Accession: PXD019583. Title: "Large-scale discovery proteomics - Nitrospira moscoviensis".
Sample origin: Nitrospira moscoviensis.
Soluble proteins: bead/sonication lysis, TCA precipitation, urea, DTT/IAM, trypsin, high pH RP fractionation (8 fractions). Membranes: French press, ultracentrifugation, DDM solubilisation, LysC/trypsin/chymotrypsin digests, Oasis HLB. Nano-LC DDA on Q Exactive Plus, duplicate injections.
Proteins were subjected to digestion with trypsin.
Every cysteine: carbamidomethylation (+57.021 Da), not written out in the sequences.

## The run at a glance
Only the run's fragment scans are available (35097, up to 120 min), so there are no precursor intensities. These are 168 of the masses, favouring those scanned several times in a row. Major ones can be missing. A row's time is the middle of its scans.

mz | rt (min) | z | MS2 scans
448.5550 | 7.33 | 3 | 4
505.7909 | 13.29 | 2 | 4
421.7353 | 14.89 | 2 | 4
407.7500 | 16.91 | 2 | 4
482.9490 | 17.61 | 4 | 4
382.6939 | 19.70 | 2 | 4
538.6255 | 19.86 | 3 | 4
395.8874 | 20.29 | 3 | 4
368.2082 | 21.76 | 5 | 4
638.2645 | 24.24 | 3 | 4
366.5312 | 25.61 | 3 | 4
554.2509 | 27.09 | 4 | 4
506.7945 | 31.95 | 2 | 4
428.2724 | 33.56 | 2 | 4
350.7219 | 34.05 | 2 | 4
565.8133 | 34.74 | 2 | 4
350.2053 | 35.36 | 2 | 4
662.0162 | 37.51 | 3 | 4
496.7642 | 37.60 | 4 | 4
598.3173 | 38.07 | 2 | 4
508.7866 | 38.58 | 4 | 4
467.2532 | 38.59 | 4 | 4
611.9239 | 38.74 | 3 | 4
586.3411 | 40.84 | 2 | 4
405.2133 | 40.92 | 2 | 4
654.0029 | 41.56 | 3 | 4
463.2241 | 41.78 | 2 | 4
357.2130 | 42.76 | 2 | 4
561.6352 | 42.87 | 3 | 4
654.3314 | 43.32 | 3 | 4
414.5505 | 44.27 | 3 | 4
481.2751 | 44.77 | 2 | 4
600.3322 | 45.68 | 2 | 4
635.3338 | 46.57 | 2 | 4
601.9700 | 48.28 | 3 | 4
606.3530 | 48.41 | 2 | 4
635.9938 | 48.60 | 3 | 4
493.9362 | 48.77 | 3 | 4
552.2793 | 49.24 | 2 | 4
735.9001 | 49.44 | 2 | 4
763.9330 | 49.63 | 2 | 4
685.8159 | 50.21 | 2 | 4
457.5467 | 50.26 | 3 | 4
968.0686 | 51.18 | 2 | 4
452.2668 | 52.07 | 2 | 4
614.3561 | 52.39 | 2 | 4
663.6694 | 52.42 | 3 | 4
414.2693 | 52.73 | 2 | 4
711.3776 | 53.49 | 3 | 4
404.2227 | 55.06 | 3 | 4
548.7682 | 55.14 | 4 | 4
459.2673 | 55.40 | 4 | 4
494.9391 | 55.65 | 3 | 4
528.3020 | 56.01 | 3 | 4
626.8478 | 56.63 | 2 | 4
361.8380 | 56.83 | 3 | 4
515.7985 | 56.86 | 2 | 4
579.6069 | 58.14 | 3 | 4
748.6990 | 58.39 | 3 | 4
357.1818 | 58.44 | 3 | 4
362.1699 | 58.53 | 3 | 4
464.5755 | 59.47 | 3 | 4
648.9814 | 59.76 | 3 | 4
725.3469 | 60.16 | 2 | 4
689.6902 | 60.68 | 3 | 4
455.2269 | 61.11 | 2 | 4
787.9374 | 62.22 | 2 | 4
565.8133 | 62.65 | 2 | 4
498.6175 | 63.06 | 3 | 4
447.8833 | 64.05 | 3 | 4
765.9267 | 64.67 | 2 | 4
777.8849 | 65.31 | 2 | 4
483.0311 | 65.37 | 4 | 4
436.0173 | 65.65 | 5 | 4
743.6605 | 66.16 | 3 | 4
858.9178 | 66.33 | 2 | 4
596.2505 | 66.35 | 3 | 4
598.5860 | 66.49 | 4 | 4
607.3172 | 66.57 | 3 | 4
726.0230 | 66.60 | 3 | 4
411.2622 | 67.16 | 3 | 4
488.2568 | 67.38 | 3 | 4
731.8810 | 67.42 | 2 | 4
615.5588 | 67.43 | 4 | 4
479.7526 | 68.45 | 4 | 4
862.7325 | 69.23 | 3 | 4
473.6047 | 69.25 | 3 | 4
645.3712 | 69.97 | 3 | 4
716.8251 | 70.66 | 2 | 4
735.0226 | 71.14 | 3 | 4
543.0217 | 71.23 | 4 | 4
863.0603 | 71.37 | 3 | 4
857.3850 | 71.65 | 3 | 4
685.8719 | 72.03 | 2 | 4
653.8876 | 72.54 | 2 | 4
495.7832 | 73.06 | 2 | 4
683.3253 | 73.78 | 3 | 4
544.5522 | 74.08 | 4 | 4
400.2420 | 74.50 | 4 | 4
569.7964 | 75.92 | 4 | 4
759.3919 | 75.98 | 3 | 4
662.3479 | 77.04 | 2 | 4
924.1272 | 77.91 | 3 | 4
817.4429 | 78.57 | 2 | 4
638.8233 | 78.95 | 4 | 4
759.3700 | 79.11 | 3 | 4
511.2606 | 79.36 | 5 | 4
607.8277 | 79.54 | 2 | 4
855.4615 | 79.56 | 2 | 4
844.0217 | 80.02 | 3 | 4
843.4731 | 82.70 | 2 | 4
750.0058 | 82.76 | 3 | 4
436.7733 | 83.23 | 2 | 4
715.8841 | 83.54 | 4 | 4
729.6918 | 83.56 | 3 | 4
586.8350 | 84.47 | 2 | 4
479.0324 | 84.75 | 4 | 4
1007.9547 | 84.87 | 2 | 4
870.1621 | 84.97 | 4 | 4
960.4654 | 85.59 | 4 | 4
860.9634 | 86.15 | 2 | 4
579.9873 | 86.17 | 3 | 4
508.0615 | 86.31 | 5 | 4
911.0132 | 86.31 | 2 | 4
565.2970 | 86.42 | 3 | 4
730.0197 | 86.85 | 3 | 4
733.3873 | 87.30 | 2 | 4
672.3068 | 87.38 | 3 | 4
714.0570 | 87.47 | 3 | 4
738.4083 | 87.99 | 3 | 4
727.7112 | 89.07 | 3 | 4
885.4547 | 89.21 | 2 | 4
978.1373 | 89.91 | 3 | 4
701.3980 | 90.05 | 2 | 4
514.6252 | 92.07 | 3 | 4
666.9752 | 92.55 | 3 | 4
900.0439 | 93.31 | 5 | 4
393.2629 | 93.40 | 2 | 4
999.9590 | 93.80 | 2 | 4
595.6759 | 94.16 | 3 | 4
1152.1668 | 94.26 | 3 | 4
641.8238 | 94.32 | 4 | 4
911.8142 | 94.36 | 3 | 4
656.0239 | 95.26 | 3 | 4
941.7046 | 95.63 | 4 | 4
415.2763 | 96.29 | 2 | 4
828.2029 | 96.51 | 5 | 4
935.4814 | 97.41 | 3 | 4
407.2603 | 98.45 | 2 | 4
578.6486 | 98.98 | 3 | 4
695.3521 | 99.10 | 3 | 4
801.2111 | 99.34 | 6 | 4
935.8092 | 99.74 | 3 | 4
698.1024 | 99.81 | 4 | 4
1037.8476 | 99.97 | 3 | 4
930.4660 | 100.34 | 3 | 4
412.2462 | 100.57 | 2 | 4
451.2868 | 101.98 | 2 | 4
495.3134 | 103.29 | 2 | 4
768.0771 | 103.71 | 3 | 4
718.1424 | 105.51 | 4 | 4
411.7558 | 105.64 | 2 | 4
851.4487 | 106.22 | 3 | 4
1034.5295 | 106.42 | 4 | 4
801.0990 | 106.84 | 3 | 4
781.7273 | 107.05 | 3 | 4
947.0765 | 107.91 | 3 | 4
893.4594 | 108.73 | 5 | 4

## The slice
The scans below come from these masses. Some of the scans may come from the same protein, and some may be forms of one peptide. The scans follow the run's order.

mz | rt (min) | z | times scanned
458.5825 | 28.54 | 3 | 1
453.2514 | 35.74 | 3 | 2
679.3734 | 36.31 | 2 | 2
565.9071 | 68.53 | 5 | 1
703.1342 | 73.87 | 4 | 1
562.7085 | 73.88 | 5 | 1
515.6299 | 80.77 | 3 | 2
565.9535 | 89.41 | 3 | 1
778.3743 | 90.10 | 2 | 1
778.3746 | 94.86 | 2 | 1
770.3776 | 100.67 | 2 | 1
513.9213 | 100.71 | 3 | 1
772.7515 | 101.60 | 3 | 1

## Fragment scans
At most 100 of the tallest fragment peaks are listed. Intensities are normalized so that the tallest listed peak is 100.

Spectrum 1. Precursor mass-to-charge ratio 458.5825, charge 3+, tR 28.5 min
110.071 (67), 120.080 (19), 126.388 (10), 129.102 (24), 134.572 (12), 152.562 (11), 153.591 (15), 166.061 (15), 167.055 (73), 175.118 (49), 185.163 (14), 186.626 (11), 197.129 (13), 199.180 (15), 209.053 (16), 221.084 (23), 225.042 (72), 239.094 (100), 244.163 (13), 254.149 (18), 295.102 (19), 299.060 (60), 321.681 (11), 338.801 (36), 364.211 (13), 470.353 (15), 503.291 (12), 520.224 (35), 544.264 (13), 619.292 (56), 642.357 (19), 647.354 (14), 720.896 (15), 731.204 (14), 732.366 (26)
First choice: M[Oxidation]KPGVLIVNCAR
P(correct): 90%
Protein: D-3-phosphoglycerate dehydrogenase (serA, A0A0K2GHQ9)
Fragment ions: 175.12 -> y1+; 520.22 -> y4+; 619.29 -> y5+; 642.36 -> b6+; 321.68 -> b6++

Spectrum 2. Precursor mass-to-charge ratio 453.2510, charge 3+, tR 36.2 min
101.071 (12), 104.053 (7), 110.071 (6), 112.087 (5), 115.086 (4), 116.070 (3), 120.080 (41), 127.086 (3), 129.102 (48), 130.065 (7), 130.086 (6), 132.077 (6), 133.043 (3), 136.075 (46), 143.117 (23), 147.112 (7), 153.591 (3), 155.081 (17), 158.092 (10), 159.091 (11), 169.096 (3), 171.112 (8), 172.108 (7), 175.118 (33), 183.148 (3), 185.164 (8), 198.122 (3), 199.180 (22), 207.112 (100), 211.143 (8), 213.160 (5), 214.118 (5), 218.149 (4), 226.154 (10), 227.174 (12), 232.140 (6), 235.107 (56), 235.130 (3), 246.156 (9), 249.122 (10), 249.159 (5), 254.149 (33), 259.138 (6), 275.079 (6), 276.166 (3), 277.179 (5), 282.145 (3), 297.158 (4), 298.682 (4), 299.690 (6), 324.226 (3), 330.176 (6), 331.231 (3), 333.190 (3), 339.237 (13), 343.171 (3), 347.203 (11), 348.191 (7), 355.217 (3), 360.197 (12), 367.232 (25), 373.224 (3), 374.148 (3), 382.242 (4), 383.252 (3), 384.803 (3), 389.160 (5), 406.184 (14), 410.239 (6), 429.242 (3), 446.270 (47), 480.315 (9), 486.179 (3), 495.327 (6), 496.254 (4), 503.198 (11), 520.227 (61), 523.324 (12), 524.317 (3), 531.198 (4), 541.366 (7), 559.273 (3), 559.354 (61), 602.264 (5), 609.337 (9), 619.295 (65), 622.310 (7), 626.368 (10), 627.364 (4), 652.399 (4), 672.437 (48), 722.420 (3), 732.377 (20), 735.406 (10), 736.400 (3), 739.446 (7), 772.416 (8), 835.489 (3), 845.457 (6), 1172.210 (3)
Relative to scan 1, the neutral mass is about 15.99 Da lighter. Recurring here: scan 1's y1+, y4+ and y5+. Shifted by that mass: that scan's b6+ to 626.37.
First choice: MKPGVLIVNCAR
P(correct): 98%
Protein: D-3-phosphoglycerate dehydrogenase (serA, A0A0K2GHQ9)
Fragment ions: 175.12 -> y1+; 246.16 -> y2+; 406.18 -> y3+; 520.23 -> y4+; 619.30 -> y5+; 732.38 -> y6+; 845.46 -> y7+; 626.37 -> b6+; 739.45 -> b7+; 158.09 -> y1-NH3+; 389.16 -> y3-NH3+; 503.20 -> y4-NH3+; 602.26 -> y5-NH3+; 496.25 -> b5-NH3+; 609.34 -> b6-NH3+; 722.42 -> b7-NH3+; 254.15 -> internal PGV; 367.23 -> internal PGVL; 374.15 -> internal VNC; 382.24 -> internal KPGV; 480.32 -> internal PGVLI; 104.05 -> Imm-M; 112.09 -> Imm-R-NH3; 133.04 -> Imm-C(cam)
Further peaks fit a co-eluting peptide: AYIIVATR (2+, m/z 453.77): 235.11 -> b2+; 276.17 -> y2+; 347.20 -> y3+; 348.19 -> b3+; 446.27 -> y4+; 559.35 -> y5+; 672.44 -> y6+

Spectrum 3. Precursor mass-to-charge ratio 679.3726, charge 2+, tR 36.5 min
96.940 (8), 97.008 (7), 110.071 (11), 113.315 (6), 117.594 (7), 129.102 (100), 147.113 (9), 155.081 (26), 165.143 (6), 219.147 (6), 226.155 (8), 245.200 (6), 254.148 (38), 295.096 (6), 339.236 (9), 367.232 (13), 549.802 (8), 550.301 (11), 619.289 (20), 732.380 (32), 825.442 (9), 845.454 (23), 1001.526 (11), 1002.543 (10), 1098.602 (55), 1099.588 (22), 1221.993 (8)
Same neutral mass as scan 2, at another charge and at about the same time. Shared peaks include scan 2's y5+, y6+ and y7+.
First choice: MKPGVLIVNCAR
P(correct): 90%
Protein: D-3-phosphoglycerate dehydrogenase (serA, A0A0K2GHQ9)
Fragment ions: 619.29 -> y5+; 732.38 -> y6+; 845.45 -> y7+; 1001.53 -> y9+; 1098.60 -> y10+; 549.80 -> y10++; 254.15 -> internal PGV; 367.23 -> internal PGVL; 550.30 -> y10++ iso1

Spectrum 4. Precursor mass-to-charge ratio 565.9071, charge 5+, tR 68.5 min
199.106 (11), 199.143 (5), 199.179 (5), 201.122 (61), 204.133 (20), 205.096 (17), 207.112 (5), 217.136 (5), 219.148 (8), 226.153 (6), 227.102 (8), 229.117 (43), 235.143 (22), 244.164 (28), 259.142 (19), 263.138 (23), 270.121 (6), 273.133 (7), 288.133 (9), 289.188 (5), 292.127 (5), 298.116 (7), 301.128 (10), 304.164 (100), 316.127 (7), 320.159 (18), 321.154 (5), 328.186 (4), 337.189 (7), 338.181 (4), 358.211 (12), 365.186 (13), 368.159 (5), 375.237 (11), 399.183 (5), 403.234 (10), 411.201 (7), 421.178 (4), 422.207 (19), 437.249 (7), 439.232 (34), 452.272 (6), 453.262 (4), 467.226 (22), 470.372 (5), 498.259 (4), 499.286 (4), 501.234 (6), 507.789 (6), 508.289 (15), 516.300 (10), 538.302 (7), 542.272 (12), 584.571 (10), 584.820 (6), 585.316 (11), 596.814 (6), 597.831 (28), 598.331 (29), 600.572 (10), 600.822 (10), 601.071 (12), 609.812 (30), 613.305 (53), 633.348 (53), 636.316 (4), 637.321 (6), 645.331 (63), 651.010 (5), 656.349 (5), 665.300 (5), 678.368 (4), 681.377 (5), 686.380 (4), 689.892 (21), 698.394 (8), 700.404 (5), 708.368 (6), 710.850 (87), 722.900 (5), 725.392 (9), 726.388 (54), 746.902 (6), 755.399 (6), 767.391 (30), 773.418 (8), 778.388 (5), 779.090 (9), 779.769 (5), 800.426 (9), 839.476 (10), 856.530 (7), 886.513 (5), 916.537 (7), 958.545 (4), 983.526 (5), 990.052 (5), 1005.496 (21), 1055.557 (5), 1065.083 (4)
First choice: VEVVPEGHM[Oxidation]LLIHNIDRPGVIGMVGK
P(correct): 85%
Competing matches: something else 15%
Protein: D-3-phosphoglycerate dehydrogenase (serA, A0A0K2GHQ9)
Fragment ions: 204.13 -> y2+; 678.37 -> y13++; 746.90 -> y14++; 916.54 -> y17++; 990.05 -> y18++; 800.43 -> y22+++; 229.12 -> b2+; 328.19 -> b3+; 708.37 -> b19+++; 779.09 -> b21+++; 686.38 -> y7-NH3+; 201.12 -> a2+

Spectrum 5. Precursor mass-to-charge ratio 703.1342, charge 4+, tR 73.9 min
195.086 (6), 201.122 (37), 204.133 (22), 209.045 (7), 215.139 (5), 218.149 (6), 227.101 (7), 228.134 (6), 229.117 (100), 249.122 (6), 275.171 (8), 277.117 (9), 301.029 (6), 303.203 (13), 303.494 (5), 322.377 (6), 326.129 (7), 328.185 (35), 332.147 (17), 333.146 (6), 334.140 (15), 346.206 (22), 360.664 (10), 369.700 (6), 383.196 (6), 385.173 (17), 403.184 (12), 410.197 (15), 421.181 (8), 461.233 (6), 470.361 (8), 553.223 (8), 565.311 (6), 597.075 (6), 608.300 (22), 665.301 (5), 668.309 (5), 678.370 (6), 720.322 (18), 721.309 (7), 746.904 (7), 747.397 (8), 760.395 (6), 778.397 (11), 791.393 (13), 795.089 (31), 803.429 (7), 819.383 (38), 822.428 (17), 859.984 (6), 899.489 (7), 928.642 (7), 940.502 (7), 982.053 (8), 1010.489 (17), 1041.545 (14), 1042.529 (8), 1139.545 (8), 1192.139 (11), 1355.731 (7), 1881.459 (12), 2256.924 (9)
Relative to scan 4, this peptide measures about 15.99 Da lighter. The peaks in common include that scan's b2+, b3+, y2+, y13++ and y14++. Moved by the same mass, divided by the ion's charge: that scan's y18++ to 982.05, y22+++ to 795.09.
First choice: VEVVPEGHMLLIHNIDRPGVIGMVGK
P(correct): 90%
Protein: D-3-phosphoglycerate dehydrogenase (serA, A0A0K2GHQ9)
Fragment ions: 204.13 -> y2+; 303.20 -> y3+; 1355.73 -> y13+; 678.37 -> y13++; 746.90 -> y14++; 859.98 -> y16++; 982.05 -> y18++; 1192.14 -> y22++; 795.09 -> y22+++; 229.12 -> b2+; 328.19 -> b3+; 201.12 -> a2+; 326.13 -> internal GHM; 421.18 -> internal PEGH; 665.30 -> internal PEGHML

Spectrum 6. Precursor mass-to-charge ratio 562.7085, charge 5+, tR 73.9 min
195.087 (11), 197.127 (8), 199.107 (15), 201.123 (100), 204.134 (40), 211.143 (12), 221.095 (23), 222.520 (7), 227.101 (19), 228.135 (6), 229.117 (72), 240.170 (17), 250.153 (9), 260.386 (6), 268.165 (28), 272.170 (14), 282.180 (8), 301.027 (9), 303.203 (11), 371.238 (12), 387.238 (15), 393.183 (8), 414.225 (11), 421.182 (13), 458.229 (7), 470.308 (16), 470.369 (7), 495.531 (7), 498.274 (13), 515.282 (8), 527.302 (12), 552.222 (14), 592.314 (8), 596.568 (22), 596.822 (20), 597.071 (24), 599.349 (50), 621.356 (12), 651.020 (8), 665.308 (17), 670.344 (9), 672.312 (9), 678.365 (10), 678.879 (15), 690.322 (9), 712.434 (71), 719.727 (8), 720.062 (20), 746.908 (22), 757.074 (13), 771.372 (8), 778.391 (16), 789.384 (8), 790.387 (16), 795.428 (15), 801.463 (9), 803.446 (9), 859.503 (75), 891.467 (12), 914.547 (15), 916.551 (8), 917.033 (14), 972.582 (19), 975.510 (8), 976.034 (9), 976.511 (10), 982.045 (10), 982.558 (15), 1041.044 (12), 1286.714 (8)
Same neutral mass as scan 5, in a different charge state and at about the same time. Shared peaks include scan 5's b2+, y2+, y3+, y13++, y14++ and y18++.
First choice: VEVVPEGHMLLIHNIDRPGVIGMVGK
P(correct): 90%
Protein: D-3-phosphoglycerate dehydrogenase (serA, A0A0K2GHQ9)
Fragment ions: 204.13 -> y2+; 303.20 -> y3+; 621.36 -> y12++; 678.37 -> y13++; 746.91 -> y14++; 498.27 -> y14+++; 803.45 -> y15++; 982.05 -> y18++; 719.73 -> y20+++; 229.12 -> b2+; 201.12 -> a2+; 421.18 -> internal PEGH; 552.22 -> internal PEGHM; 665.31 -> internal PEGHML; 720.06 -> y20+++ iso1

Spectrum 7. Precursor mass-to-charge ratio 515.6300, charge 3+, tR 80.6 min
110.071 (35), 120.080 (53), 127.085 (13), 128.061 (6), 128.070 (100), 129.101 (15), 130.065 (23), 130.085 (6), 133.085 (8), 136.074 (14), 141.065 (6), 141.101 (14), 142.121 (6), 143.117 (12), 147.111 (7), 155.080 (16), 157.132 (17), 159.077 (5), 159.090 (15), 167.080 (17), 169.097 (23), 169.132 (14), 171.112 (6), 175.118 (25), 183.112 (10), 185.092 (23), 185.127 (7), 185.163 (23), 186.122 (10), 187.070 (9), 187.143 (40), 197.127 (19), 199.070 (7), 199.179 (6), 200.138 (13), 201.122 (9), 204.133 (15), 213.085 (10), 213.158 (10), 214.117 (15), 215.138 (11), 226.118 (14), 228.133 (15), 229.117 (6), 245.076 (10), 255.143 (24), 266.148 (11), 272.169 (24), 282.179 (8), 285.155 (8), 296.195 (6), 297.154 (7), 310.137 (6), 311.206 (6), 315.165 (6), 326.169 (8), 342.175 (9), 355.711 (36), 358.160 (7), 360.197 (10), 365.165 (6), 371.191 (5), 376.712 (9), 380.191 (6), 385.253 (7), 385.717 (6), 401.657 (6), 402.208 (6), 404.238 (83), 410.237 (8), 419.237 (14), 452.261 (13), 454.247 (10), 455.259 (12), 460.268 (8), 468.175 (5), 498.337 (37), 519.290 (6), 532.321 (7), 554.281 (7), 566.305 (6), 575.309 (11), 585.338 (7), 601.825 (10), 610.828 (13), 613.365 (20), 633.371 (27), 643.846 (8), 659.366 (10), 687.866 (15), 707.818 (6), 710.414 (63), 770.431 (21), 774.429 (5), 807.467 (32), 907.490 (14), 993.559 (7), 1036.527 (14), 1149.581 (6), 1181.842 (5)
First choice: GAVNIPSVPPDLLPR
P(correct): 99%
Protein: D-3-phosphoglycerate dehydrogenase (serA, A0A0K2GHQ9)
Fragment ions: 175.12 -> y1+; 272.17 -> y2+; 385.25 -> y3+; 498.34 -> y4+; 613.37 -> y5+; 710.41 -> y6+; 355.71 -> y6++; 807.47 -> y7+; 404.24 -> y7++; 993.56 -> y9+; 228.13 -> b3+; 342.18 -> b4+; 455.26 -> b5+; 255.14 -> y2-NH3+; 200.14 -> a3+; 285.16 -> internal AVN; 310.14 -> internal PPD; 326.17 -> internal PDL
Further peaks fit a co-eluting peptide: EDLLTLGPALEHHTLFPR (4+, m/z 515.53): 245.08 -> b2+; 358.16 -> b3+; 419.24 -> y3+; 532.32 -> y4+; 633.37 -> y5+; 770.43 -> y6+; 907.49 -> y7+; 1036.53 -> y8+

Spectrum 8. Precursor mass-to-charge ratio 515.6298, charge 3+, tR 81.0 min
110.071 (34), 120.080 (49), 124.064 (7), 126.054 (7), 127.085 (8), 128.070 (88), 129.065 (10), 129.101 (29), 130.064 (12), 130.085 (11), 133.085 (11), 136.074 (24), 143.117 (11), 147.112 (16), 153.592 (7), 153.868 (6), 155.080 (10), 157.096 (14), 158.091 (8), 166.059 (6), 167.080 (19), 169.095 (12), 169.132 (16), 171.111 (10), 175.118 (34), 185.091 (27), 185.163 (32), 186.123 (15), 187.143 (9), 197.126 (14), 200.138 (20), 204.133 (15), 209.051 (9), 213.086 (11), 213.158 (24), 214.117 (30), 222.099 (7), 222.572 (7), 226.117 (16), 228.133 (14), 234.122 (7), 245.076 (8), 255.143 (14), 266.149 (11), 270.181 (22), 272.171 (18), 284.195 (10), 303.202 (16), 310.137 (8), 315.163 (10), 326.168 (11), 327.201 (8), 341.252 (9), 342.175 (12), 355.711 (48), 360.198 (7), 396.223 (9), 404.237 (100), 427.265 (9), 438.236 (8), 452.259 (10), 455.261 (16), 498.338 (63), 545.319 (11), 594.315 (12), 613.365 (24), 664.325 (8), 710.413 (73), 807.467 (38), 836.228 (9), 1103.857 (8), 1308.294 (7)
Same precursor as scan 7 and at about the same time. Shared peaks include that scan's y1+, y2+, y4+, y5+, y6+, y6++, y7+ and y7++.
First choice: GAVNIPSVPPDLLPR
P(correct): 99%
Protein: D-3-phosphoglycerate dehydrogenase (serA, A0A0K2GHQ9)
Fragment ions: 175.12 -> y1+; 272.17 -> y2+; 498.34 -> y4+; 613.37 -> y5+; 710.41 -> y6+; 355.71 -> y6++; 807.47 -> y7+; 404.24 -> y7++; 129.07 -> b2+; 228.13 -> b3+; 342.18 -> b4+; 455.26 -> b5+; 158.09 -> y1-NH3+; 255.14 -> y2-NH3+; 438.24 -> b5-NH3+; 200.14 -> a3+; 427.27 -> a5+; 310.14 -> internal PPD; 326.17 -> internal PDL; 327.20 -> internal VNI

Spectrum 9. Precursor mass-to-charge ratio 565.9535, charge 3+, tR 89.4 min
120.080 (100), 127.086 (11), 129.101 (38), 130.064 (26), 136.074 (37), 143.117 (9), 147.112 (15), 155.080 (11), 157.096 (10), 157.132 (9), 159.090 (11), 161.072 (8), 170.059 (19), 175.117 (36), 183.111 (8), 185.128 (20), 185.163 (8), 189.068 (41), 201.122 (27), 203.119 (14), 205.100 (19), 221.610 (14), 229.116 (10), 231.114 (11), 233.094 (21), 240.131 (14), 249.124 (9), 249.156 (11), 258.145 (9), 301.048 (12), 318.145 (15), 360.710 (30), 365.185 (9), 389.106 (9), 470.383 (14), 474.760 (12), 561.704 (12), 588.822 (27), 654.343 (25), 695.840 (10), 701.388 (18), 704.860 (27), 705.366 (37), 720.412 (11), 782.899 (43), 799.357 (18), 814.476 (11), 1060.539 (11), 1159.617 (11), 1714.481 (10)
First choice: MGVTMVELDELFRR
P(correct): 99%
Protein: D-3-phosphoglycerate dehydrogenase (serA, A0A0K2GHQ9)
Fragment ions: 175.12 -> y1+; 720.41 -> y5+; 360.71 -> y5++; 474.76 -> y7++; 588.82 -> y9++; 654.34 -> y10++; 704.86 -> y11++; 782.90 -> y13++; 189.07 -> b2+; 1060.54 -> y8-NH3+; 1159.62 -> y9-NH3+; 161.07 -> a2+; 129.10 -> internal GV-CO; 157.10 -> internal GV; 183.11 -> internal VT-H2O; 201.12 -> internal VT; 203.12 -> internal MV-CO; 205.10 -> internal TM-CO; 229.12 -> internal VE; 231.11 -> internal MV; 233.09 -> internal TM; 240.13 -> internal GVT-H2O; 258.15 -> internal GVT; 120.08 -> Imm-F; 705.37 -> y11++ iso1

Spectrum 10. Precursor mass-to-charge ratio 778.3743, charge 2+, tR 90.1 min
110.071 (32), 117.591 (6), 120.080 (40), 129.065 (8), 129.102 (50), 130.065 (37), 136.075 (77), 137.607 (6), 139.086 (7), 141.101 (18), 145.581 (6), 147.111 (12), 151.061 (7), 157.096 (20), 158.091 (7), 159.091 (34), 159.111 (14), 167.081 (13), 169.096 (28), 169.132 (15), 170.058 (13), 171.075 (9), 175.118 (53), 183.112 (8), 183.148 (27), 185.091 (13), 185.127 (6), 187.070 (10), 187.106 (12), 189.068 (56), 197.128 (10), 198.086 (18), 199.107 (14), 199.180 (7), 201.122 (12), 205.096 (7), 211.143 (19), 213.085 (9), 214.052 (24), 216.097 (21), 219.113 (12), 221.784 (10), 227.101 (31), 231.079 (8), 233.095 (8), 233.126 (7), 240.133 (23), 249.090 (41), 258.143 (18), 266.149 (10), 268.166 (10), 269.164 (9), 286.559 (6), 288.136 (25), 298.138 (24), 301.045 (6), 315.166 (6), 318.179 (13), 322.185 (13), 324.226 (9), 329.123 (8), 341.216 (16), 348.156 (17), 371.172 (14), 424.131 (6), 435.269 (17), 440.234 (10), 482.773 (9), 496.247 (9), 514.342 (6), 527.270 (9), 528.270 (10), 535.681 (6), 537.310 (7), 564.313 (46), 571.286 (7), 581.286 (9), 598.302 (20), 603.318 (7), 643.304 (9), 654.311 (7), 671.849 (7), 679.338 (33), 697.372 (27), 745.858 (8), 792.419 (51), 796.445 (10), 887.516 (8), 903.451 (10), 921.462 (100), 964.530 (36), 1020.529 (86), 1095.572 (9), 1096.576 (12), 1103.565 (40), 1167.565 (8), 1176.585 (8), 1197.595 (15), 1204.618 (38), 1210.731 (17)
First choice: MGVTM[Oxidation]VELDELFR
P(correct): 99%
Protein: D-3-phosphoglycerate dehydrogenase (serA, A0A0K2GHQ9)
Fragment ions: 175.12 -> y1+; 322.19 -> y2+; 435.27 -> y3+; 564.31 -> y4+; 679.34 -> y5+; 792.42 -> y6+; 921.46 -> y7+; 1020.53 -> y8+; 1167.57 -> y9+; 189.07 -> b2+; 288.14 -> b3+; 158.09 -> y1-NH3+; 903.45 -> y7-H2O+; 1103.57 -> y9-CH4SO+; 1204.62 -> y10-CH4SO+; 371.17 -> b4-H2O+; 571.29 -> b6-CH4SO+; 240.13 -> internal GVT-H2O; 258.14 -> internal GVT; 348.16 -> internal VTM[Oxidation]; 120.08 -> Imm-F

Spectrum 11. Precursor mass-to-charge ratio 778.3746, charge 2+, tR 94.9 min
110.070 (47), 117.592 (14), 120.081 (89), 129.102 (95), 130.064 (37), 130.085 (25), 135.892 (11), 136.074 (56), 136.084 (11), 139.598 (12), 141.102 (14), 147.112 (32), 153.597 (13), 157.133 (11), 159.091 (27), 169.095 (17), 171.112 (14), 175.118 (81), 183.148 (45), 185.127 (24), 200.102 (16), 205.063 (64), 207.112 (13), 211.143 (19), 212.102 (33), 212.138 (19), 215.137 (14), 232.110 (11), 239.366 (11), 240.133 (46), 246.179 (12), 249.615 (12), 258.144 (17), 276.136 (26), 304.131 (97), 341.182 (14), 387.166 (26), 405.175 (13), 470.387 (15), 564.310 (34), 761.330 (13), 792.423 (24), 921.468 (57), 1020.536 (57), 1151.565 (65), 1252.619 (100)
The same precursor as scan 10, but 5 min later. A modification may sit on another residue here, which would move the fragments between the two sites. The peaks in common include that scan's y1+, y4+, y6+, y7+ and y8+.
First choice: M[Oxidation]GVTMVELDELFR
P(correct): 99%
Protein: D-3-phosphoglycerate dehydrogenase (serA, A0A0K2GHQ9)
Fragment ions: 175.12 -> y1+; 564.31 -> y4+; 792.42 -> y6+; 921.47 -> y7+; 1020.54 -> y8+; 1151.57 -> y9+; 1252.62 -> y10+; 205.06 -> b2+; 304.13 -> b3+; 405.18 -> b4+; 240.13 -> b3-CH4SO+; 341.18 -> b4-CH4SO+; 387.17 -> b4-H2O+; 276.14 -> a3+; 258.14 -> internal GVT; 120.08 -> Imm-F

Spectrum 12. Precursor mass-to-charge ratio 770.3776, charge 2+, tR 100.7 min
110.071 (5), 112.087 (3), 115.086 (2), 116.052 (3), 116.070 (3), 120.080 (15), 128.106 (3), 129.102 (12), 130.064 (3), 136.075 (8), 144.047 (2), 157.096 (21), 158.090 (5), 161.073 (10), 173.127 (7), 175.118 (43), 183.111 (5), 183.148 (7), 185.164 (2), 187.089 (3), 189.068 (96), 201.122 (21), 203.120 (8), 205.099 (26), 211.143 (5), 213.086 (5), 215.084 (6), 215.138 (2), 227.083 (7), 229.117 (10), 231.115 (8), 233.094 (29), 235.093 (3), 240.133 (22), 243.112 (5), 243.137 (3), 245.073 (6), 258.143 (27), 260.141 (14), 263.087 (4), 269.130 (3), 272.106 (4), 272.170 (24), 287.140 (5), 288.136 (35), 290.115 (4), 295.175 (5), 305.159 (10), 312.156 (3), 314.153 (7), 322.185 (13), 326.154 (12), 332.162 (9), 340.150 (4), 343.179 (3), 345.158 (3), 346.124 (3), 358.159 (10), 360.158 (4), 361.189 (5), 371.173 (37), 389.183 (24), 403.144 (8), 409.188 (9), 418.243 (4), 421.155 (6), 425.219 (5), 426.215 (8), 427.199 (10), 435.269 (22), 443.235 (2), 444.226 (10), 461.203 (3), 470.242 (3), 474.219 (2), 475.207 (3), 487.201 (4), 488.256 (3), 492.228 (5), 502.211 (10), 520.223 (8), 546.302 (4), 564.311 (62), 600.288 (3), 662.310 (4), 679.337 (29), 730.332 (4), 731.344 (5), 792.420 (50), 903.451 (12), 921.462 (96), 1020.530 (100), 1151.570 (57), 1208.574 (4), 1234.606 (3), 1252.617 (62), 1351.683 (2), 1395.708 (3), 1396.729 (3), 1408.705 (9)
Against scan 10, this peptide measures about 15.99 Da lighter. Shared peaks include that scan's y1+, y2+, y3+, y4+, y5+, y6+, y7+ and y8+. Moved by the same mass: scan 10's y9+ to 1151.57.
First choice: MGVTMVELDELFR
P(correct): 99%
Protein: D-3-phosphoglycerate dehydrogenase (serA, A0A0K2GHQ9)
Fragment ions: 175.12 -> y1+; 322.19 -> y2+; 435.27 -> y3+; 564.31 -> y4+; 679.34 -> y5+; 792.42 -> y6+; 921.46 -> y7+; 1020.53 -> y8+; 1151.57 -> y9+; 1252.62 -> y10+; 1351.68 -> y11+; 1408.71 -> y12+; 189.07 -> b2+; 288.14 -> b3+; 389.18 -> b4+; 520.22 -> b5+; 158.09 -> y1-NH3+; 305.16 -> y2-NH3+; 418.24 -> y3-NH3+; 546.30 -> y4-H2O+; 662.31 -> y5-NH3+; 903.45 -> y7-H2O+; 1234.61 -> y10-H2O+; 371.17 -> b4-H2O+; 502.21 -> b5-H2O+; 161.07 -> a2+; 260.14 -> a3+; 361.19 -> a4+; 492.23 -> a5+; 129.10 -> internal GV-CO; 157.10 -> internal GV; 173.13 -> internal VT-CO; 183.11 -> internal VT-H2O; 201.12 -> internal VT; 203.12 -> internal MV-CO; 205.10 -> internal TM-CO; 215.08 -> internal TM-H2O; 229.12 -> internal VE; 231.12 -> internal MV; 233.09 -> internal TM; 240.13 -> internal GVT-H2O; 245.07 -> internal DE; 258.14 -> internal GVT; 314.15 -> internal VTM-H2O; 332.16 -> internal VTM; 340.15 -> internal ELD-H2O; 358.16 -> internal ELD; 360.16 -> internal MVE; 461.20 -> internal TMVE; 487.20 -> internal ELDE; 112.09 -> Imm-R-NH3; 120.08 -> Imm-F

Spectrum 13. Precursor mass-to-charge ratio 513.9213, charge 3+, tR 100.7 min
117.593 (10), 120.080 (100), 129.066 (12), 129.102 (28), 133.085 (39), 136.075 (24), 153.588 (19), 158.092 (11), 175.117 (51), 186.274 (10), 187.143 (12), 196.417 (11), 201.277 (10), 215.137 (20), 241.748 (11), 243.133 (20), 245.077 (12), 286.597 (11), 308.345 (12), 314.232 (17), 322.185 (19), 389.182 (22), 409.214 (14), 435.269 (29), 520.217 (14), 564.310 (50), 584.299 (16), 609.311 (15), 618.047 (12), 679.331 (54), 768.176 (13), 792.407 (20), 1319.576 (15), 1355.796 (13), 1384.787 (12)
Same neutral mass as scan 12, in a different charge state and at about the same time. Shared peaks include scan 12's b4+, b5+, y1+, y2+, y3+, y4+ and y5+.
First choice: MGVTMVELDELFR
P(correct): 99%
Protein: D-3-phosphoglycerate dehydrogenase (serA, A0A0K2GHQ9)
Fragment ions: 175.12 -> y1+; 322.19 -> y2+; 435.27 -> y3+; 564.31 -> y4+; 679.33 -> y5+; 389.18 -> b4+; 520.22 -> b5+; 158.09 -> y1-NH3+; 215.14 -> internal EL-CO; 243.13 -> internal EL; 245.08 -> internal DE; 120.08 -> Imm-F

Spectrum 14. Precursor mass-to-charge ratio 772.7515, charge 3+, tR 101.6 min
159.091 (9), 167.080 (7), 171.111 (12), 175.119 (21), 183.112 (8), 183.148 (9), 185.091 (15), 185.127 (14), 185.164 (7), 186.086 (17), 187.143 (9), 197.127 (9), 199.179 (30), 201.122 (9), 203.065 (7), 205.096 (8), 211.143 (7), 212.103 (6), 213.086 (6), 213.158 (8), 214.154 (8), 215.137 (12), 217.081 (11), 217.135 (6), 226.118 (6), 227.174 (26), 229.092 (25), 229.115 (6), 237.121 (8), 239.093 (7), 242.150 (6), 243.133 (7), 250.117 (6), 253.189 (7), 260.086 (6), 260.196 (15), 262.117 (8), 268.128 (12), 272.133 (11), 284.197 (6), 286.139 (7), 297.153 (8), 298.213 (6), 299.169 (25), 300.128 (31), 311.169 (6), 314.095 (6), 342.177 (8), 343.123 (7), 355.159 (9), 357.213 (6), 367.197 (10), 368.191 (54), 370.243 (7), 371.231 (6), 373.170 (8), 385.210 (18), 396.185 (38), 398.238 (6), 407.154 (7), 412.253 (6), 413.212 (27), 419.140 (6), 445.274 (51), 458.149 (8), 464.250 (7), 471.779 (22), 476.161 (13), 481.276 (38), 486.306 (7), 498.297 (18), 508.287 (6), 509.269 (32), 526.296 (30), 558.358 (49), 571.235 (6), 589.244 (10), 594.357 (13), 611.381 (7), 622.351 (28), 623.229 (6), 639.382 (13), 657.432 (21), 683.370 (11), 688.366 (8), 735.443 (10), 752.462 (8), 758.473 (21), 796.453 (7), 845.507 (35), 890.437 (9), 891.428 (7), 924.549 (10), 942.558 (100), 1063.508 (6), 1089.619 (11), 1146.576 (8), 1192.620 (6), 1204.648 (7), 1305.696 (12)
First choice: GGNALLIIGSDTDFPSTVLGQIK
P(correct): 99%
Protein: D-3-phosphoglycerate dehydrogenase (serA, A0A0K2GHQ9)
Fragment ions: 260.20 -> y2+; 445.27 -> y4+; 558.36 -> y5+; 657.43 -> y6+; 758.47 -> y7+; 845.51 -> y8+; 942.56 -> y9+; 471.78 -> y9++; 1089.62 -> y10+; 1204.65 -> y11+; 1305.70 -> y12+; 229.09 -> b3+; 300.13 -> b4+; 413.21 -> b5+; 526.30 -> b6+; 639.38 -> b7+; 752.46 -> b8+; 370.24 -> y3-H2O+; 924.55 -> y9-H2O+; 396.19 -> b5-NH3+; 508.29 -> b6-H2O+; 509.27 -> b6-NH3+; 622.35 -> b7-NH3+; 272.13 -> a4+; 498.30 -> a6+; 611.38 -> a7+; 167.08 -> internal PS-H2O; 171.11 -> internal IG; 183.11 -> internal TV-H2O; 185.09 -> internal PS; 185.13 -> internal AL; 185.16 -> internal VL-CO; 186.09 -> internal NA; 199.18 -> internal LL-CO; 201.12 -> internal TV; 203.07 -> internal SD; 213.16 -> internal VL; 214.15 -> internal QI-CO; 217.08 -> internal DT; 227.17 -> internal LL; 242.15 -> internal QI; 260.09 -> internal GSD; 268.13 -> internal PST-H2O; 284.20 -> internal IIG; 286.14 -> internal PST; 298.21 -> internal ALL; 299.17 -> internal NAL; 373.17 -> internal IGSD; 398.24 -> internal VLGQ; 412.25 -> internal NALL; 419.14 -> internal SDTD

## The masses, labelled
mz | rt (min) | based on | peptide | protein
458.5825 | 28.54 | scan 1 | M[Oxidation]KPGVLIVNCAR | serA
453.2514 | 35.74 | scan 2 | MKPGVLIVNCAR | serA
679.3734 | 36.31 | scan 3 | MKPGVLIVNCAR | serA
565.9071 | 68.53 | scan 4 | VEVVPEGHM[Oxidation]LLIHNIDRPGVIGMVGK | serA
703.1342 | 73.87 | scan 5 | VEVVPEGHMLLIHNIDRPGVIGMVGK | serA
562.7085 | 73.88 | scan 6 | VEVVPEGHMLLIHNIDRPGVIGMVGK | serA
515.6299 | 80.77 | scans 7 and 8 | GAVNIPSVPPDLLPR | serA
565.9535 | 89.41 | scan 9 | MGVTMVELDELFRR | serA
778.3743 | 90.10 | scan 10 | MGVTM[Oxidation]VELDELFR | serA
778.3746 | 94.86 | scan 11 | M[Oxidation]GVTMVELDELFR | serA
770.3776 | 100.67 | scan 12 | MGVTMVELDELFR | serA
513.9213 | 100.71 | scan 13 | MGVTMVELDELFR | serA
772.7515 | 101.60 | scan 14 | GGNALLIIGSDTDFPSTVLGQIK | serA

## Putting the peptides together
- Scans 1, 2, 3, 4, 5, 6, 7, 8, 9, 10, 11, 12, 13 and 14: 6 peptides of D-3-phosphoglycerate dehydrogenase (serA, A0A0K2GHQ9). These scans cover residues 184-197, 223-234, 313-327, 450-475 and 495-517 of its 531 residues.